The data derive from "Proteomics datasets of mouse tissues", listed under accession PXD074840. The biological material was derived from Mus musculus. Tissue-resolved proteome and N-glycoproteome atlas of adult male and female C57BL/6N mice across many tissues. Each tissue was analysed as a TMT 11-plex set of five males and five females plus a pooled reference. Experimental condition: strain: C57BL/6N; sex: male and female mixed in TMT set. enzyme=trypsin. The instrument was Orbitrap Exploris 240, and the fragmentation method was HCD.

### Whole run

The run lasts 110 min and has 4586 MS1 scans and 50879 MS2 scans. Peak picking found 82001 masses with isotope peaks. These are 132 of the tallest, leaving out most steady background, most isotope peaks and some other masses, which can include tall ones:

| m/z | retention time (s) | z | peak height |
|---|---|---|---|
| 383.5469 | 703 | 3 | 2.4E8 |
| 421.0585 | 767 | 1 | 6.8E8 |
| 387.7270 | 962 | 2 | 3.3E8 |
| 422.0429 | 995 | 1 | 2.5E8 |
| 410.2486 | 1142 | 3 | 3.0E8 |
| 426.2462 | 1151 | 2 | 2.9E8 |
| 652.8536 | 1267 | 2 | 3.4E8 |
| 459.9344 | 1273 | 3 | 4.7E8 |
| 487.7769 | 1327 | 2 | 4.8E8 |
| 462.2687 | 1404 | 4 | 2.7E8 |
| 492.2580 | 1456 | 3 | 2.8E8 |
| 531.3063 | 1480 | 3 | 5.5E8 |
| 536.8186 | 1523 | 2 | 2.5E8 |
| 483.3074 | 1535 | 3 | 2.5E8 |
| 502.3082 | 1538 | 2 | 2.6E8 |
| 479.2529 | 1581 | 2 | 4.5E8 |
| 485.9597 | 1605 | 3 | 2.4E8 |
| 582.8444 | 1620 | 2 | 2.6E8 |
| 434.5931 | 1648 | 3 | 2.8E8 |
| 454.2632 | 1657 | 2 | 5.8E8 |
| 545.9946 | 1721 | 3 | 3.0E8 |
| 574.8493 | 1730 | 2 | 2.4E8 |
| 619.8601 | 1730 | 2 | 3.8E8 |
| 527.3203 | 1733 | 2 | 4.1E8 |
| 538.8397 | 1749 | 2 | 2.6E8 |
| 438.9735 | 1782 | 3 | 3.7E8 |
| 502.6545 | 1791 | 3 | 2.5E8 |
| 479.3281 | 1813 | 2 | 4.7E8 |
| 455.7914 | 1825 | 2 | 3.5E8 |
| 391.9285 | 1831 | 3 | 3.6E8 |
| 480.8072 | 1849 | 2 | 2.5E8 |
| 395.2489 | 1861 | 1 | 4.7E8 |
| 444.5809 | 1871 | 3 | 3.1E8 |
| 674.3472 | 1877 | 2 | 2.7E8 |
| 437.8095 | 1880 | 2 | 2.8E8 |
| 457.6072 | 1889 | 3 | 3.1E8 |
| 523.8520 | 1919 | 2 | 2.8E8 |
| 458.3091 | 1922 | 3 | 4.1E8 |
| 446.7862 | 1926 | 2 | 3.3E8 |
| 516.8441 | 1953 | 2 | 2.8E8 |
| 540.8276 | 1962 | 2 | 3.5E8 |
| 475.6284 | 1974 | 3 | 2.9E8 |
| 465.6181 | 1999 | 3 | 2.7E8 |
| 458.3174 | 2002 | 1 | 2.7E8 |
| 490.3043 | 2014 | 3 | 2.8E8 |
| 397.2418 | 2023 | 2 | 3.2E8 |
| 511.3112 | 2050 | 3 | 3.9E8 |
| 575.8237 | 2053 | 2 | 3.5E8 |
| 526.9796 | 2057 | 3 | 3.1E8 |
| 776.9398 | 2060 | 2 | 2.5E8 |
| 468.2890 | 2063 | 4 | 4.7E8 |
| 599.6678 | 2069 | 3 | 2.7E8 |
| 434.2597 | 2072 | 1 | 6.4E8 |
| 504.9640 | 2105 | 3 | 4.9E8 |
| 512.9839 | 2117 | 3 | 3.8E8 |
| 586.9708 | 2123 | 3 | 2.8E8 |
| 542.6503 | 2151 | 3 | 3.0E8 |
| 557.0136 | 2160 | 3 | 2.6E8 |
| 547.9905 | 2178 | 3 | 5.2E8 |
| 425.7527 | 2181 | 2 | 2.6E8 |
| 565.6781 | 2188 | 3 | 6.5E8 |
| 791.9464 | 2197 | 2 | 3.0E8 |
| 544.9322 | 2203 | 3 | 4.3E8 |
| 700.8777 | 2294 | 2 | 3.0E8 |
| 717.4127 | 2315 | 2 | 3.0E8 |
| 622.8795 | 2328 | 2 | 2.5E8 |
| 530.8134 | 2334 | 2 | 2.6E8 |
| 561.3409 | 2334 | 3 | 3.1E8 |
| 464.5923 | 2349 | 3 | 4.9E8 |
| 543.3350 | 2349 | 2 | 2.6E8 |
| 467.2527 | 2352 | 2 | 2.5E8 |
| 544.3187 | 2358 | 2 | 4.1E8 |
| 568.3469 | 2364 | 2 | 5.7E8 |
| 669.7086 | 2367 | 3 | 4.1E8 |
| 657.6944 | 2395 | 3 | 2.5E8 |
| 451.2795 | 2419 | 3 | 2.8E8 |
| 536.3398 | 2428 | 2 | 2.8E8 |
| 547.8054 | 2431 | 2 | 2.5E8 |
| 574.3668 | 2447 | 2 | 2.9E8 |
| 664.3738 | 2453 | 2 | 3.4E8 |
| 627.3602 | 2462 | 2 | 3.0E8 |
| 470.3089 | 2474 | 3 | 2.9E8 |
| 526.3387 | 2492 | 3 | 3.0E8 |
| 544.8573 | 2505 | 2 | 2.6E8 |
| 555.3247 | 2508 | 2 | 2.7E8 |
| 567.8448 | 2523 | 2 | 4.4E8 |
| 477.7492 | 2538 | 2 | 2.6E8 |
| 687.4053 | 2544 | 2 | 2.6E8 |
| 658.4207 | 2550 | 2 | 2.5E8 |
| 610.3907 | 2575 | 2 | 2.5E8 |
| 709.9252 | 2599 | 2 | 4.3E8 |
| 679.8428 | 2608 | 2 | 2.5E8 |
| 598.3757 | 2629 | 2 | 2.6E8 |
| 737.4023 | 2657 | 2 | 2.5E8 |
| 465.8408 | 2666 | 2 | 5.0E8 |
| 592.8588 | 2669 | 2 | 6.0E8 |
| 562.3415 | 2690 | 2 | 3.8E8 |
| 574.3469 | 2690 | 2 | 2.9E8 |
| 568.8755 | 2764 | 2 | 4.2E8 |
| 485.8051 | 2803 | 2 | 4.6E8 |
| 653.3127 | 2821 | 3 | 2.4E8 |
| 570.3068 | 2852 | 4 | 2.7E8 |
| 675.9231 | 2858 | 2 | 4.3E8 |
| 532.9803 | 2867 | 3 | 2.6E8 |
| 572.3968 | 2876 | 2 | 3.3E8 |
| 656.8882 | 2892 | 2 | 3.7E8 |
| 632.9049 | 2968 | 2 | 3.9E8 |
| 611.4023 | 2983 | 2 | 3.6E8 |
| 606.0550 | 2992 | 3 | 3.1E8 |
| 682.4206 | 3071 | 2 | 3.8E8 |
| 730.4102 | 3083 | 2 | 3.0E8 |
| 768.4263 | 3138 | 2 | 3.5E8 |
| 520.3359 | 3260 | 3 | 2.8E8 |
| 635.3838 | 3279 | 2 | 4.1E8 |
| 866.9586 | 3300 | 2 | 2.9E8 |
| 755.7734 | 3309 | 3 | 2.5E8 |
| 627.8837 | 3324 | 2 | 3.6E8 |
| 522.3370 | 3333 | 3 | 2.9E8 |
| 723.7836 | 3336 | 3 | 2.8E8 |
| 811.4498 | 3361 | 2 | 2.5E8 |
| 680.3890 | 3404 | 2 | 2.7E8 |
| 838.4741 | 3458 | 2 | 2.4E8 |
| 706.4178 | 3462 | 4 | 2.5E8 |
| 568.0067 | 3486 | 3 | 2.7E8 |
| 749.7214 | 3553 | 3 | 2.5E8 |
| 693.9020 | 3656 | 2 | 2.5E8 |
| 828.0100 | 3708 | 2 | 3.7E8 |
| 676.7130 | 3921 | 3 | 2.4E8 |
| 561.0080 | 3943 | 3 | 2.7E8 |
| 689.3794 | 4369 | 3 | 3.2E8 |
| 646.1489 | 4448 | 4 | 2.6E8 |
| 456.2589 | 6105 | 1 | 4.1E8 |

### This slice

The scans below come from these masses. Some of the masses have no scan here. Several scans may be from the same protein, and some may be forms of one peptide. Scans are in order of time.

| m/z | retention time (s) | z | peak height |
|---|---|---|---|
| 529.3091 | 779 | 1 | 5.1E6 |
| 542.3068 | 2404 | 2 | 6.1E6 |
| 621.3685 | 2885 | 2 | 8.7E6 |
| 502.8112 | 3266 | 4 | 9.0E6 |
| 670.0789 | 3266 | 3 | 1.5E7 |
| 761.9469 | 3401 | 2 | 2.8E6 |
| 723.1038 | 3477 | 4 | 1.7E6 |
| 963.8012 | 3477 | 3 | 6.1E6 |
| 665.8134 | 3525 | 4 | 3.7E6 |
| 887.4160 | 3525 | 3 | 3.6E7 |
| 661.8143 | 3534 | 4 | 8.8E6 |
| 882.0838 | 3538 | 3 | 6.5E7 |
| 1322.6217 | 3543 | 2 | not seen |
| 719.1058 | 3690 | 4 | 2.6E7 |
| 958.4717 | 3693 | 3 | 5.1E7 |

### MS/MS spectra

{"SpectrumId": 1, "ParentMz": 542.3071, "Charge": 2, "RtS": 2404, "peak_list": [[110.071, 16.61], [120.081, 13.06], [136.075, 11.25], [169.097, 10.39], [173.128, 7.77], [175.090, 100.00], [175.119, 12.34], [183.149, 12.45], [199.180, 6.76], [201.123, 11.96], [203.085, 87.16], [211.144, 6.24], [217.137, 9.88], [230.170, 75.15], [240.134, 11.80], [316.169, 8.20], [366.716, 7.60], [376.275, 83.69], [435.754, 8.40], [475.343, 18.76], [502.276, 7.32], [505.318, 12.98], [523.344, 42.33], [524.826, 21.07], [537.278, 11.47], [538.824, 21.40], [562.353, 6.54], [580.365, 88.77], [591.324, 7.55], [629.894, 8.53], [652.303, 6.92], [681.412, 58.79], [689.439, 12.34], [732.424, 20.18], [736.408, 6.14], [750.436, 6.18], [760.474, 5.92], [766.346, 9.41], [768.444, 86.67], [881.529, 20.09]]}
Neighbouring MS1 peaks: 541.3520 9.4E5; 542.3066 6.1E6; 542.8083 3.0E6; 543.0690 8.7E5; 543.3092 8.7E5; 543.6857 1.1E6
Fragment assignments: y1 +K[TMT6plex] at 376.275, y2 +F at 523.344, y3 +G at 580.365, y4 +T at 681.412, y5 +S at 768.444, y6 +L at 881.529, b2 +AM at 203.085, b3 +L at 316.169, y3-H2O at 562.353, y5-H2O at 750.436, a2 at 175.090, internal LS-CO at 173.128, internal LS at 201.123, imm F at 120.081, tag ion at 230.170
Top hit: AMLSTGFK[TMT6plex] (confidence 99%)

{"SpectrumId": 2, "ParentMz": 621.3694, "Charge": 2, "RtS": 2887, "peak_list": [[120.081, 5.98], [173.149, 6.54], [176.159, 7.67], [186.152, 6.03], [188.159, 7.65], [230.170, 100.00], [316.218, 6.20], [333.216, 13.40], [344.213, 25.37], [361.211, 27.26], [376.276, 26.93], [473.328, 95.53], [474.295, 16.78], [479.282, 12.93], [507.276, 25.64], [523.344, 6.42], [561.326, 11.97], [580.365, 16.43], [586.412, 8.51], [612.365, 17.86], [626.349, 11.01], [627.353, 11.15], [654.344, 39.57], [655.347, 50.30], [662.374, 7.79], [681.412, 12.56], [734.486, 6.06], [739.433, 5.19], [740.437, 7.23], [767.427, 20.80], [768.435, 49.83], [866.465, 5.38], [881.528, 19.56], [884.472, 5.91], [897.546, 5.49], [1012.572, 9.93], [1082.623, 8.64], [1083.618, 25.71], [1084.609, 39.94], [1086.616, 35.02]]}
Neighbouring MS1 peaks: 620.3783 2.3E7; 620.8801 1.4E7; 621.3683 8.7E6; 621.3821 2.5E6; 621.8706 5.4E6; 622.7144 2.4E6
Against scan 1, this peptide measures about 158.12 Da heavier. The peaks in common include scan 1's y1, y2, y3, y4 and y6. Moved by the same mass: scan 1's b2 to 361.211 (b1 here), b3 to 474.295 (b2 here).
Fragment assignments: y1 +K[TMT6plex] at 376.276, y2 +F at 523.344, y3 +G at 580.365, y4 +T at 681.412, y6 +LS at 881.528, b1 +[TMT6plex]-M at 361.211, b2 +L at 474.295, b3 +S at 561.326, b4 +T at 662.374, b6 +GF at 866.465, a1 at 333.216, p-H2O 2+ at 612.365, imm F at 120.081, tag ion at 230.170
Top hit: [TMT6plex]-MLSTGFK[TMT6plex] (confidence 99%)

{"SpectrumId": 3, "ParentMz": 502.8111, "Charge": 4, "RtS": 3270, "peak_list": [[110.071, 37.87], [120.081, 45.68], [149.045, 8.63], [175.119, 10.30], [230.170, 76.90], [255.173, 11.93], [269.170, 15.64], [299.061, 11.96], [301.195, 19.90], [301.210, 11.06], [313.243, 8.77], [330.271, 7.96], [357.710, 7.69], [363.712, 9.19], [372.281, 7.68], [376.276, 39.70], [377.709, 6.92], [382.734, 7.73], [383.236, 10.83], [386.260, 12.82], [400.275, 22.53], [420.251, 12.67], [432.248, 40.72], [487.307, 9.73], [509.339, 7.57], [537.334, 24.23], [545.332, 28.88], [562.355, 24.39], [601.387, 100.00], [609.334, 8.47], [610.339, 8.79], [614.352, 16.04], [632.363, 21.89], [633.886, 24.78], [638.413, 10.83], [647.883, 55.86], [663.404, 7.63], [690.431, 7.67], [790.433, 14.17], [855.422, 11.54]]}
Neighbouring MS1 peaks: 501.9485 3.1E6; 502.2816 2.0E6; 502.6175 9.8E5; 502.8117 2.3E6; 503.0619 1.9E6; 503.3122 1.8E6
Fragment assignments: y1 +K[TMT6plex] at 376.276, y3 +PQ at 601.387, y3 2+ at 301.195, y7 2+ at 638.413, b1 +[TMT6plex]-A at 301.210, b2 +M at 432.248, b3 +L at 545.332, b4 +S at 632.363, b6 +TG at 790.433, b8 2+ +FK[TMT6plex] at 647.883, y2-NH3 at 487.307, b4-H2O at 614.352, internal GFK[TMT6plex] at 562.355, internal TGFK[TMT6plex] at 663.404, imm F at 120.081, tag ion at 230.170
Top hit: [TMT6plex]-AMLSTGFK[TMT6plex]IPQK[TMT6plex] (confidence 99%)

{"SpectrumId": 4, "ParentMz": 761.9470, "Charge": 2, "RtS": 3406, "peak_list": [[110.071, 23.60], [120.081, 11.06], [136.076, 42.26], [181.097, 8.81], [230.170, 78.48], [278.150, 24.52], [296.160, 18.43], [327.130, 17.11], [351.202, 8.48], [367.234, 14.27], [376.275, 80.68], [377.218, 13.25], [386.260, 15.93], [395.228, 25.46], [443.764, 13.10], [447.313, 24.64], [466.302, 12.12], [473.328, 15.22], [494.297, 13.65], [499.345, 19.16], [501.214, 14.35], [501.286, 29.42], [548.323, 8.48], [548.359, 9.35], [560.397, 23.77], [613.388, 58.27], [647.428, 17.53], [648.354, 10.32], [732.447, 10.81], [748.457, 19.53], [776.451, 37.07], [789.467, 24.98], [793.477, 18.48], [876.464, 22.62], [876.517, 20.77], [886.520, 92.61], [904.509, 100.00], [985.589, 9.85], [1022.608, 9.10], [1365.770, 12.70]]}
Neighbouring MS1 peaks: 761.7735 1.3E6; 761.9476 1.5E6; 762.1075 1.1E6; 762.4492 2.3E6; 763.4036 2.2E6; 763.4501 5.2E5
Fragment assignments: y1 +K[TMT6plex] at 376.275, y3 +AT at 548.359, y4 +V at 647.428, y7 +FID at 1022.608, b2 +[TMT6plex]-GV at 386.260, b3 +D at 501.286, b4 +F at 648.354, b6 +ID at 876.464, imm F at 120.081, tag ion at 230.170
Top hit: [TMT6plex]-GVDFIDVATK[TMT6plex] (confidence 95%)

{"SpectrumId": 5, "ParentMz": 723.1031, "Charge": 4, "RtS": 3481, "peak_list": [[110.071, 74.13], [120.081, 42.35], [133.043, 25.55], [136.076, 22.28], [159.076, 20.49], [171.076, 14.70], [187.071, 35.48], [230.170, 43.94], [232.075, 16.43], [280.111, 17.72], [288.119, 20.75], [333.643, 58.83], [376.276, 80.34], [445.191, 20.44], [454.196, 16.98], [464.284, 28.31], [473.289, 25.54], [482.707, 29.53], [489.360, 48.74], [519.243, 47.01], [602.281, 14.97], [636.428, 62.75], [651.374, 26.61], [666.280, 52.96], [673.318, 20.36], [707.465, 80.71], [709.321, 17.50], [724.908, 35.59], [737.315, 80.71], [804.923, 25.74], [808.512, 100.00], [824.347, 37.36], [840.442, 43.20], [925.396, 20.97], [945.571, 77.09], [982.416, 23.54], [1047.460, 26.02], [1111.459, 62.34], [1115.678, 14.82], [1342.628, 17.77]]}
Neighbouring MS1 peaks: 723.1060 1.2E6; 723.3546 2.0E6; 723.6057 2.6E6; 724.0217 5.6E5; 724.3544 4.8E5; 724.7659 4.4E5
Fragment assignments: y1 +K[TMT6plex] at 376.276, y2 +L at 489.360, y3 +F at 636.428, y4 +A at 707.465, y5 +T at 808.512, y6 +H at 945.571, y6 2+ at 473.289, y8 +GI at 1115.678, y10 2+ +GE at 651.374, y11 2+ +F at 724.908, y12 2+ +C[Carbamidomethyl] at 804.923, y13 2+ +A at 840.442, b2 +[TMT6plex]-C[Carbamidomethyl]E at 519.243, b3 +M[Oxidation] at 666.280, b4 +A at 737.315, b5 +S at 824.347, b6 +T at 925.396, b7 +G at 982.416, b8 +E at 1111.459, y6-H2O 2+ at 464.284, b3-CH4SO at 602.281, b4-CH4SO at 673.318, b8-CH4SO at 1047.460, a4 at 709.321, internal AS at 159.076, internal GE at 187.071, internal AC[Carbamidomethyl] at 232.075, internal TGE at 288.119, imm H at 110.071, imm F at 120.081, imm C(cam) at 133.043, tag ion at 230.170
Top hit: [TMT6plex]-C[Carbamidomethyl]EM[Oxidation]ASTGEVAC[Carbamidomethyl]FGEGIHTAFLK[TMT6plex] (confidence 99%)

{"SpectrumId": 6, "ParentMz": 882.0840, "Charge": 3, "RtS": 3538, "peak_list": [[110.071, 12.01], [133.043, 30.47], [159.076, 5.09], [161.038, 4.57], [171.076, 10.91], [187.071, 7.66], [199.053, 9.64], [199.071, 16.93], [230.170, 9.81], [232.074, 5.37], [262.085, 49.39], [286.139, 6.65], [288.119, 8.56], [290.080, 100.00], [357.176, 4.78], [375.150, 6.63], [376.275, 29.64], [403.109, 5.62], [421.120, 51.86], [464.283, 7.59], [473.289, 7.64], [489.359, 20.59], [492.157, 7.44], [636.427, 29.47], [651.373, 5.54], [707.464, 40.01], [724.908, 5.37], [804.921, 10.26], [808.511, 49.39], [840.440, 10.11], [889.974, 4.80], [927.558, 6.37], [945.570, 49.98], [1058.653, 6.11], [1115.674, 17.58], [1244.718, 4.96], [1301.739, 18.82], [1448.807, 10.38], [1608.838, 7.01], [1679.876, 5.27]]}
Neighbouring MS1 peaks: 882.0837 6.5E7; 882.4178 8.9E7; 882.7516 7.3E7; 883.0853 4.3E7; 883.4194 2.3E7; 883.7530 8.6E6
Compared with scan 5, the neutral mass is about 245.15 Da lighter. Shared peaks include that scan's y5, y6, y6 2+, y8, y10 2+, y11 2+, y12 2+ and y13 2+. Shifted by that mass: that scan's b3 to 421.120, b4 to 492.157.
Fragment assignments: y1 +K[TMT6plex] at 376.275, y2 +L at 489.359, y3 +F at 636.427, y4 +A at 707.464, y5 +T at 808.511, y6 +H at 945.570, y6 2+ at 473.289, y7 +I at 1058.653, y8 +G at 1115.674, y9 +E at 1244.718, y10 +G at 1301.739, y10 2+ at 651.373, y11 +F at 1448.807, y11 2+ at 724.908, y12 +C[Carbamidomethyl] at 1608.838, y12 2+ at 804.921, y13 +A at 1679.876, y13 2+ at 840.440, y14 2+ +V at 889.974, b2 +C[Carbamidomethyl]E at 290.080, b3 +M at 421.120, b4 +A at 492.157, y6-H2O at 927.558, y6-H2O 2+ at 464.283, b3-H2O at 403.109, a1 at 133.043, a2 at 262.085, internal AS at 159.076, internal GE at 187.071, internal AC[Carbamidomethyl] at 232.074, internal GEV at 286.139, internal TGE at 288.119, internal GEVA at 357.176, internal STGE at 375.150, imm H at 110.071, tag ion at 230.170
Top hit: C[Carbamidomethyl]EMASTGEVAC[Carbamidomethyl]FGEGIHTAFLK[TMT6plex] (confidence 99%)

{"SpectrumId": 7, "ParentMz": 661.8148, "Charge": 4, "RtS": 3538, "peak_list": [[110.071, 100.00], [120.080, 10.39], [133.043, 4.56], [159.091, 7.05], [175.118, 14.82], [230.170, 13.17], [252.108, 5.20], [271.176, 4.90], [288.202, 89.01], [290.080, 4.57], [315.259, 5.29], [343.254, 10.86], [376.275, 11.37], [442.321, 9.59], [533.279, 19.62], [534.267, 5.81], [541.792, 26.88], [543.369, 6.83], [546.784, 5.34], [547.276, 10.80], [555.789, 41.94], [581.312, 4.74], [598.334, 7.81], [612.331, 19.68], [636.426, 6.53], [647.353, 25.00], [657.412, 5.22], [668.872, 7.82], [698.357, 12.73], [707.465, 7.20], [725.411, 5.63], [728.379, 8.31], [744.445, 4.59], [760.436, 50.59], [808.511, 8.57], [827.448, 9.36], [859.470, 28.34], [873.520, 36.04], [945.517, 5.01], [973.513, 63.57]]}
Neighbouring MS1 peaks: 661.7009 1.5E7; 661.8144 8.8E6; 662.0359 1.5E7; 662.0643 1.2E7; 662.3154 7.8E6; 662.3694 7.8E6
The same neutral mass as scan 6, in a different charge state and at about the same time. Recurring here: scan 6's b2, y1, y3, y4 and y5.
Fragment assignments: y1 +K[TMT6plex] at 376.275, y3 +FL at 636.426, y4 +A at 707.465, y5 +T at 808.511, b2 +C[Carbamidomethyl]E at 290.080, a1 at 133.043, imm H at 110.071, imm F at 120.080, tag ion at 230.170
Top hit: C[Carbamidomethyl]EMASTGEVAC[Carbamidomethyl]FGEGIHTAFLK[TMT6plex] (confidence 60%); alternatively none of these (confidence 40%)

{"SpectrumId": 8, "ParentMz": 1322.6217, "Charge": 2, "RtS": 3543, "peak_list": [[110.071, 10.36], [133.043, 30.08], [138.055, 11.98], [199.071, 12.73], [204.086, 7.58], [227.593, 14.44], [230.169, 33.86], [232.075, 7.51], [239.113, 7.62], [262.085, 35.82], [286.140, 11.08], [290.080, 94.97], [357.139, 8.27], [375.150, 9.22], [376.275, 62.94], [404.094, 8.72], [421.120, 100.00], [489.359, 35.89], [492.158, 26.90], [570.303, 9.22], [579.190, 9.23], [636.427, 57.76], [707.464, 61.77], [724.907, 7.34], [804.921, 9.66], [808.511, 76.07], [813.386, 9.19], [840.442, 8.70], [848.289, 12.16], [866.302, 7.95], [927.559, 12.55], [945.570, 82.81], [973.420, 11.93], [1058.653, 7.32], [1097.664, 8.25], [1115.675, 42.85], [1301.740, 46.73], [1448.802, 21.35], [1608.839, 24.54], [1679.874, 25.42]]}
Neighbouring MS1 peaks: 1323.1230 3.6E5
The same neutral mass as scan 6, at another charge and at about the same time. Recurring here: scan 6's y8, y10, y11, y11 2+, y12, y12 2+, y13 and y13 2+.
Fragment assignments: y1 +K[TMT6plex] at 376.275, y2 +L at 489.359, y3 +F at 636.427, y4 +A at 707.464, y5 +T at 808.511, y6 +H at 945.570, y7 +I at 1058.653, y8 +G at 1115.675, y10 +GE at 1301.740, y11 +F at 1448.802, y11 2+ at 724.907, y12 +C[Carbamidomethyl] at 1608.839, y12 2+ at 804.921, y13 +A at 1679.874, y13 2+ at 840.442, b2 +C[Carbamidomethyl]E at 290.080, b3 +M at 421.120, b4 +A at 492.158, b5 +S at 579.190, b8 +TGE at 866.302, y6-H2O at 927.559, y8-H2O at 1097.664, b8-H2O at 848.289, a1 at 133.043, a2 at 262.085, internal AC[Carbamidomethyl] at 232.075, internal HT at 239.113, internal GEV at 286.140, internal STGE at 375.150, imm H at 110.071, tag ion at 230.169
Top hit: C[Carbamidomethyl]EMASTGEVAC[Carbamidomethyl]FGEGIHTAFLK[TMT6plex] (confidence 99%)

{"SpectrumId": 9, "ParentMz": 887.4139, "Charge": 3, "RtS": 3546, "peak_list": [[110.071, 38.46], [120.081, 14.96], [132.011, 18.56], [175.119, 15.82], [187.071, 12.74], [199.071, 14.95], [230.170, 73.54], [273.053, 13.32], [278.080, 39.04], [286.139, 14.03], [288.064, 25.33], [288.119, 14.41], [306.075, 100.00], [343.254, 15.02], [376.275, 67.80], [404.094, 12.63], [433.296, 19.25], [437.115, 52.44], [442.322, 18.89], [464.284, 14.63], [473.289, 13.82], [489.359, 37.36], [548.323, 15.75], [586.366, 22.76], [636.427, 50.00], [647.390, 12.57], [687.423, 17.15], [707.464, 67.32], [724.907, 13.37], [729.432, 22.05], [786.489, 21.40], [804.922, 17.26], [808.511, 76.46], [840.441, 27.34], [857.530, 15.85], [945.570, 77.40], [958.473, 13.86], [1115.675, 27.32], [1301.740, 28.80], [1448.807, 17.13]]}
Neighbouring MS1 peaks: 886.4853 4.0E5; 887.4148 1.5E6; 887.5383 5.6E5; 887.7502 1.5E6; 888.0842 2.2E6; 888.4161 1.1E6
Against scan 5, this peptide measures about 229.16 Da lighter. Shared peaks include that scan's y4, y5, y6, y6 2+, y8, y11 2+, y12 2+ and y13 2+. Shifted by that mass: that scan's b3 to 437.115.
Fragment assignments: y1 +K[TMT6plex] at 376.275, y2 +L at 489.359, y3 +F at 636.427, y4 +A at 707.464, y5 +T at 808.511, y6 +H at 945.570, y6 2+ at 473.289, y8 +GI at 1115.675, y10 +GE at 1301.740, y11 +F at 1448.807, y11 2+ at 724.907, y12 2+ +C[Carbamidomethyl] at 804.922, y13 2+ +A at 840.441, b3 +C[Carbamidomethyl]EM[Oxidation] at 437.115, y6-H2O 2+ at 464.284, internal GE at 187.071, internal GEV at 286.139, internal TGE at 288.119, imm H at 110.071, imm F at 120.081, tag ion at 230.170
Top hit: C[Carbamidomethyl]EM[Oxidation]ASTGEVAC[Carbamidomethyl]FGEGIHTAFLK[TMT6plex] (confidence 99%)

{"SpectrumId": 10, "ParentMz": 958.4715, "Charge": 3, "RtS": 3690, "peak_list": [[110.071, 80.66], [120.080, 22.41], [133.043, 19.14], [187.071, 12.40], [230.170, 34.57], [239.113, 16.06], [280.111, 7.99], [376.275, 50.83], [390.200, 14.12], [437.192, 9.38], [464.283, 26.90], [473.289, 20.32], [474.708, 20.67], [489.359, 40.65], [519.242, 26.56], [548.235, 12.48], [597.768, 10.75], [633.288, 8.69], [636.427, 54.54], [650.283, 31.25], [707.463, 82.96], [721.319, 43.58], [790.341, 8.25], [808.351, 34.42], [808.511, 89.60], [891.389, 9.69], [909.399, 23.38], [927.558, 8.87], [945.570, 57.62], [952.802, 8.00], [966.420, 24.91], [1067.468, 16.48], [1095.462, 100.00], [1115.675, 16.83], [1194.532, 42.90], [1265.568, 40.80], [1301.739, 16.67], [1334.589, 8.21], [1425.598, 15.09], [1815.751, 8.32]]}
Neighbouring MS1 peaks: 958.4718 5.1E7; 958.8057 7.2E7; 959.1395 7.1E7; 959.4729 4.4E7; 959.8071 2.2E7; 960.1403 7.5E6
Compared with scan 6, the neutral mass is about 229.16 Da heavier. The peaks in common include scan 6's y2, y3, y4, y5, y6, y6 2+, y8 and y10. Moved by the same mass: that scan's b2 to 519.242, b3 to 650.283, b4 to 721.319.
Fragment assignments: y1 +K[TMT6plex] at 376.275, y2 +L at 489.359, y3 +F at 636.427, y4 +A at 707.463, y5 +T at 808.511, y6 +H at 945.570, y6 2+ at 473.289, y8 +GI at 1115.675, y10 +GE at 1301.739, b1 +[TMT6plex]-C[Carbamidomethyl] at 390.200, b2 +E at 519.242, b3 +M at 650.283, b4 +A at 721.319, b5 +S at 808.351, b6 +T at 909.399, b7 +G at 966.420, b8 +E at 1095.462, b9 +V at 1194.532, b10 +A at 1265.568, b11 +C[Carbamidomethyl] at 1425.598, b15 at 1815.751, y6-H2O at 927.558, y6-H2O 2+ at 464.283, b5-H2O at 790.341, b6-H2O at 891.389, a8 at 1067.468, p-NH3 3+ at 952.802, internal GE at 187.071, internal HT at 239.113, imm H at 110.071, imm F at 120.080, imm C(cam) at 133.043, tag ion at 230.170
Top hit: [TMT6plex]-C[Carbamidomethyl]EMASTGEVAC[Carbamidomethyl]FGEGIHTAFLK[TMT6plex] (confidence 99%)

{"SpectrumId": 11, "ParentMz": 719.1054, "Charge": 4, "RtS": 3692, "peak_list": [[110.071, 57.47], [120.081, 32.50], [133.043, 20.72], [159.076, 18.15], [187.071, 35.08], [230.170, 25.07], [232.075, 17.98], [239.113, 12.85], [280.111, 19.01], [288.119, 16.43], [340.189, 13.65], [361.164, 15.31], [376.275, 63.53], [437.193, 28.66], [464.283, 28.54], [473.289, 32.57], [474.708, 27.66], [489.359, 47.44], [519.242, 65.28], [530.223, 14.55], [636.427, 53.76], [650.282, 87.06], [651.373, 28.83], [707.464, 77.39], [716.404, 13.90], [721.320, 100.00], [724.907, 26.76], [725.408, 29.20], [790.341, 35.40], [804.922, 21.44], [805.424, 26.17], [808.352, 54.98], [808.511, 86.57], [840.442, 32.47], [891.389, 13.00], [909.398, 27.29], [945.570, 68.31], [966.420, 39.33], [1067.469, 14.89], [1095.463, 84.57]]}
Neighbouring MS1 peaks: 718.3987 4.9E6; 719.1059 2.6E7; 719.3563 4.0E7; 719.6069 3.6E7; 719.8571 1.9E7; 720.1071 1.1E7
The same neutral mass as scan 10, in a different charge state and at about the same time. The peaks in common include scan 10's b8, y1, y2, y3, y4, y5, y6 and y6 2+.
Fragment assignments: y1 +K[TMT6plex] at 376.275, y2 +L at 489.359, y3 +F at 636.427, y4 +A at 707.464, y5 +T at 808.511, y6 +H at 945.570, y6 2+ at 473.289, y10 2+ at 651.373, y11 2+ +F at 724.907, y12 2+ +C[Carbamidomethyl] at 804.922, y13 2+ +A at 840.442, b2 +[TMT6plex]-C[Carbamidomethyl]E at 519.242, b3 +M at 650.282, b4 +A at 721.320, b5 +S at 808.352, b6 +T at 909.398, b7 +G at 966.420, b8 +E at 1095.463, y6-H2O 2+ at 464.283, b5-H2O at 790.341, b6-H2O at 891.389, a8 at 1067.469, internal AS at 159.076, internal GE at 187.071, internal AC[Carbamidomethyl] at 232.075, internal HT at 239.113, internal TGE at 288.119, imm H at 110.071, imm F at 120.081, imm C(cam) at 133.043, tag ion at 230.170, y11 2+ 13C at 725.408, y12 2+ 13C at 805.424
Top hit: [TMT6plex]-C[Carbamidomethyl]EMASTGEVAC[Carbamidomethyl]FGEGIHTAFLK[TMT6plex] (confidence 99%)

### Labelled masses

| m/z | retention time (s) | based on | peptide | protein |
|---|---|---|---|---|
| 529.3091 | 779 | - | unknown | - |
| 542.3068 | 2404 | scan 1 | AMLSTGFK[TMT6plex] | Cps1 (or a close relative) |
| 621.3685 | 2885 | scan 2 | [TMT6plex]-MLSTGFK[TMT6plex] | Cps1 (or a close relative) |
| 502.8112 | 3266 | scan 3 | [TMT6plex]-AMLSTGFK[TMT6plex]IPQK[TMT6plex] | Cps1 |
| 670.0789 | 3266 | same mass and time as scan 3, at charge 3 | [TMT6plex]-AMLSTGFK[TMT6plex]IPQK[TMT6plex] | Cps1 |
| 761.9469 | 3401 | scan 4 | [TMT6plex]-GVDFIDVATK[TMT6plex] | Cps1 |
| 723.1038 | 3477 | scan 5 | [TMT6plex]-C[Carbamidomethyl]EM[Oxidation]ASTGEVAC[Carbamidomethyl]FGEGIHTAFLK[TMT6plex] | Cps1 |
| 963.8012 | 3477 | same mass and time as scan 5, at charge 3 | [TMT6plex]-C[Carbamidomethyl]EM[Oxidation]ASTGEVAC[Carbamidomethyl]FGEGIHTAFLK[TMT6plex] | Cps1 |
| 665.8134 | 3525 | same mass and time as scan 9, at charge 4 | C[Carbamidomethyl]EM[Oxidation]ASTGEVAC[Carbamidomethyl]FGEGIHTAFLK[TMT6plex] | Cps1 |
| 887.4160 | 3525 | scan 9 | C[Carbamidomethyl]EM[Oxidation]ASTGEVAC[Carbamidomethyl]FGEGIHTAFLK[TMT6plex] | Cps1 |
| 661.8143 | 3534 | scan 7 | C[Carbamidomethyl]EMASTGEVAC[Carbamidomethyl]FGEGIHTAFLK[TMT6plex] (uncertain) | Cps1, if the peptide is right |
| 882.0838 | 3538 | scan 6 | C[Carbamidomethyl]EMASTGEVAC[Carbamidomethyl]FGEGIHTAFLK[TMT6plex] | Cps1 |
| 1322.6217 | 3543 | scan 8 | C[Carbamidomethyl]EMASTGEVAC[Carbamidomethyl]FGEGIHTAFLK[TMT6plex] | Cps1 |
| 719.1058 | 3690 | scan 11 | [TMT6plex]-C[Carbamidomethyl]EMASTGEVAC[Carbamidomethyl]FGEGIHTAFLK[TMT6plex] | Cps1 |
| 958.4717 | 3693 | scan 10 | [TMT6plex]-C[Carbamidomethyl]EMASTGEVAC[Carbamidomethyl]FGEGIHTAFLK[TMT6plex] | Cps1 |

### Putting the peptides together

- Scans 1, 2, 3, 4, 5, 6, 8, 9, 10 and 11: 5 peptides of Carbamoyl-phosphate synthase [ammonia], mitochondrial (Cps1, Q8C196). These scans cover residues 1272-1281 and 1327-1360 of its 1500 residues. 2 of the peptides could also come from a close relative. Scan 7 may belong here too.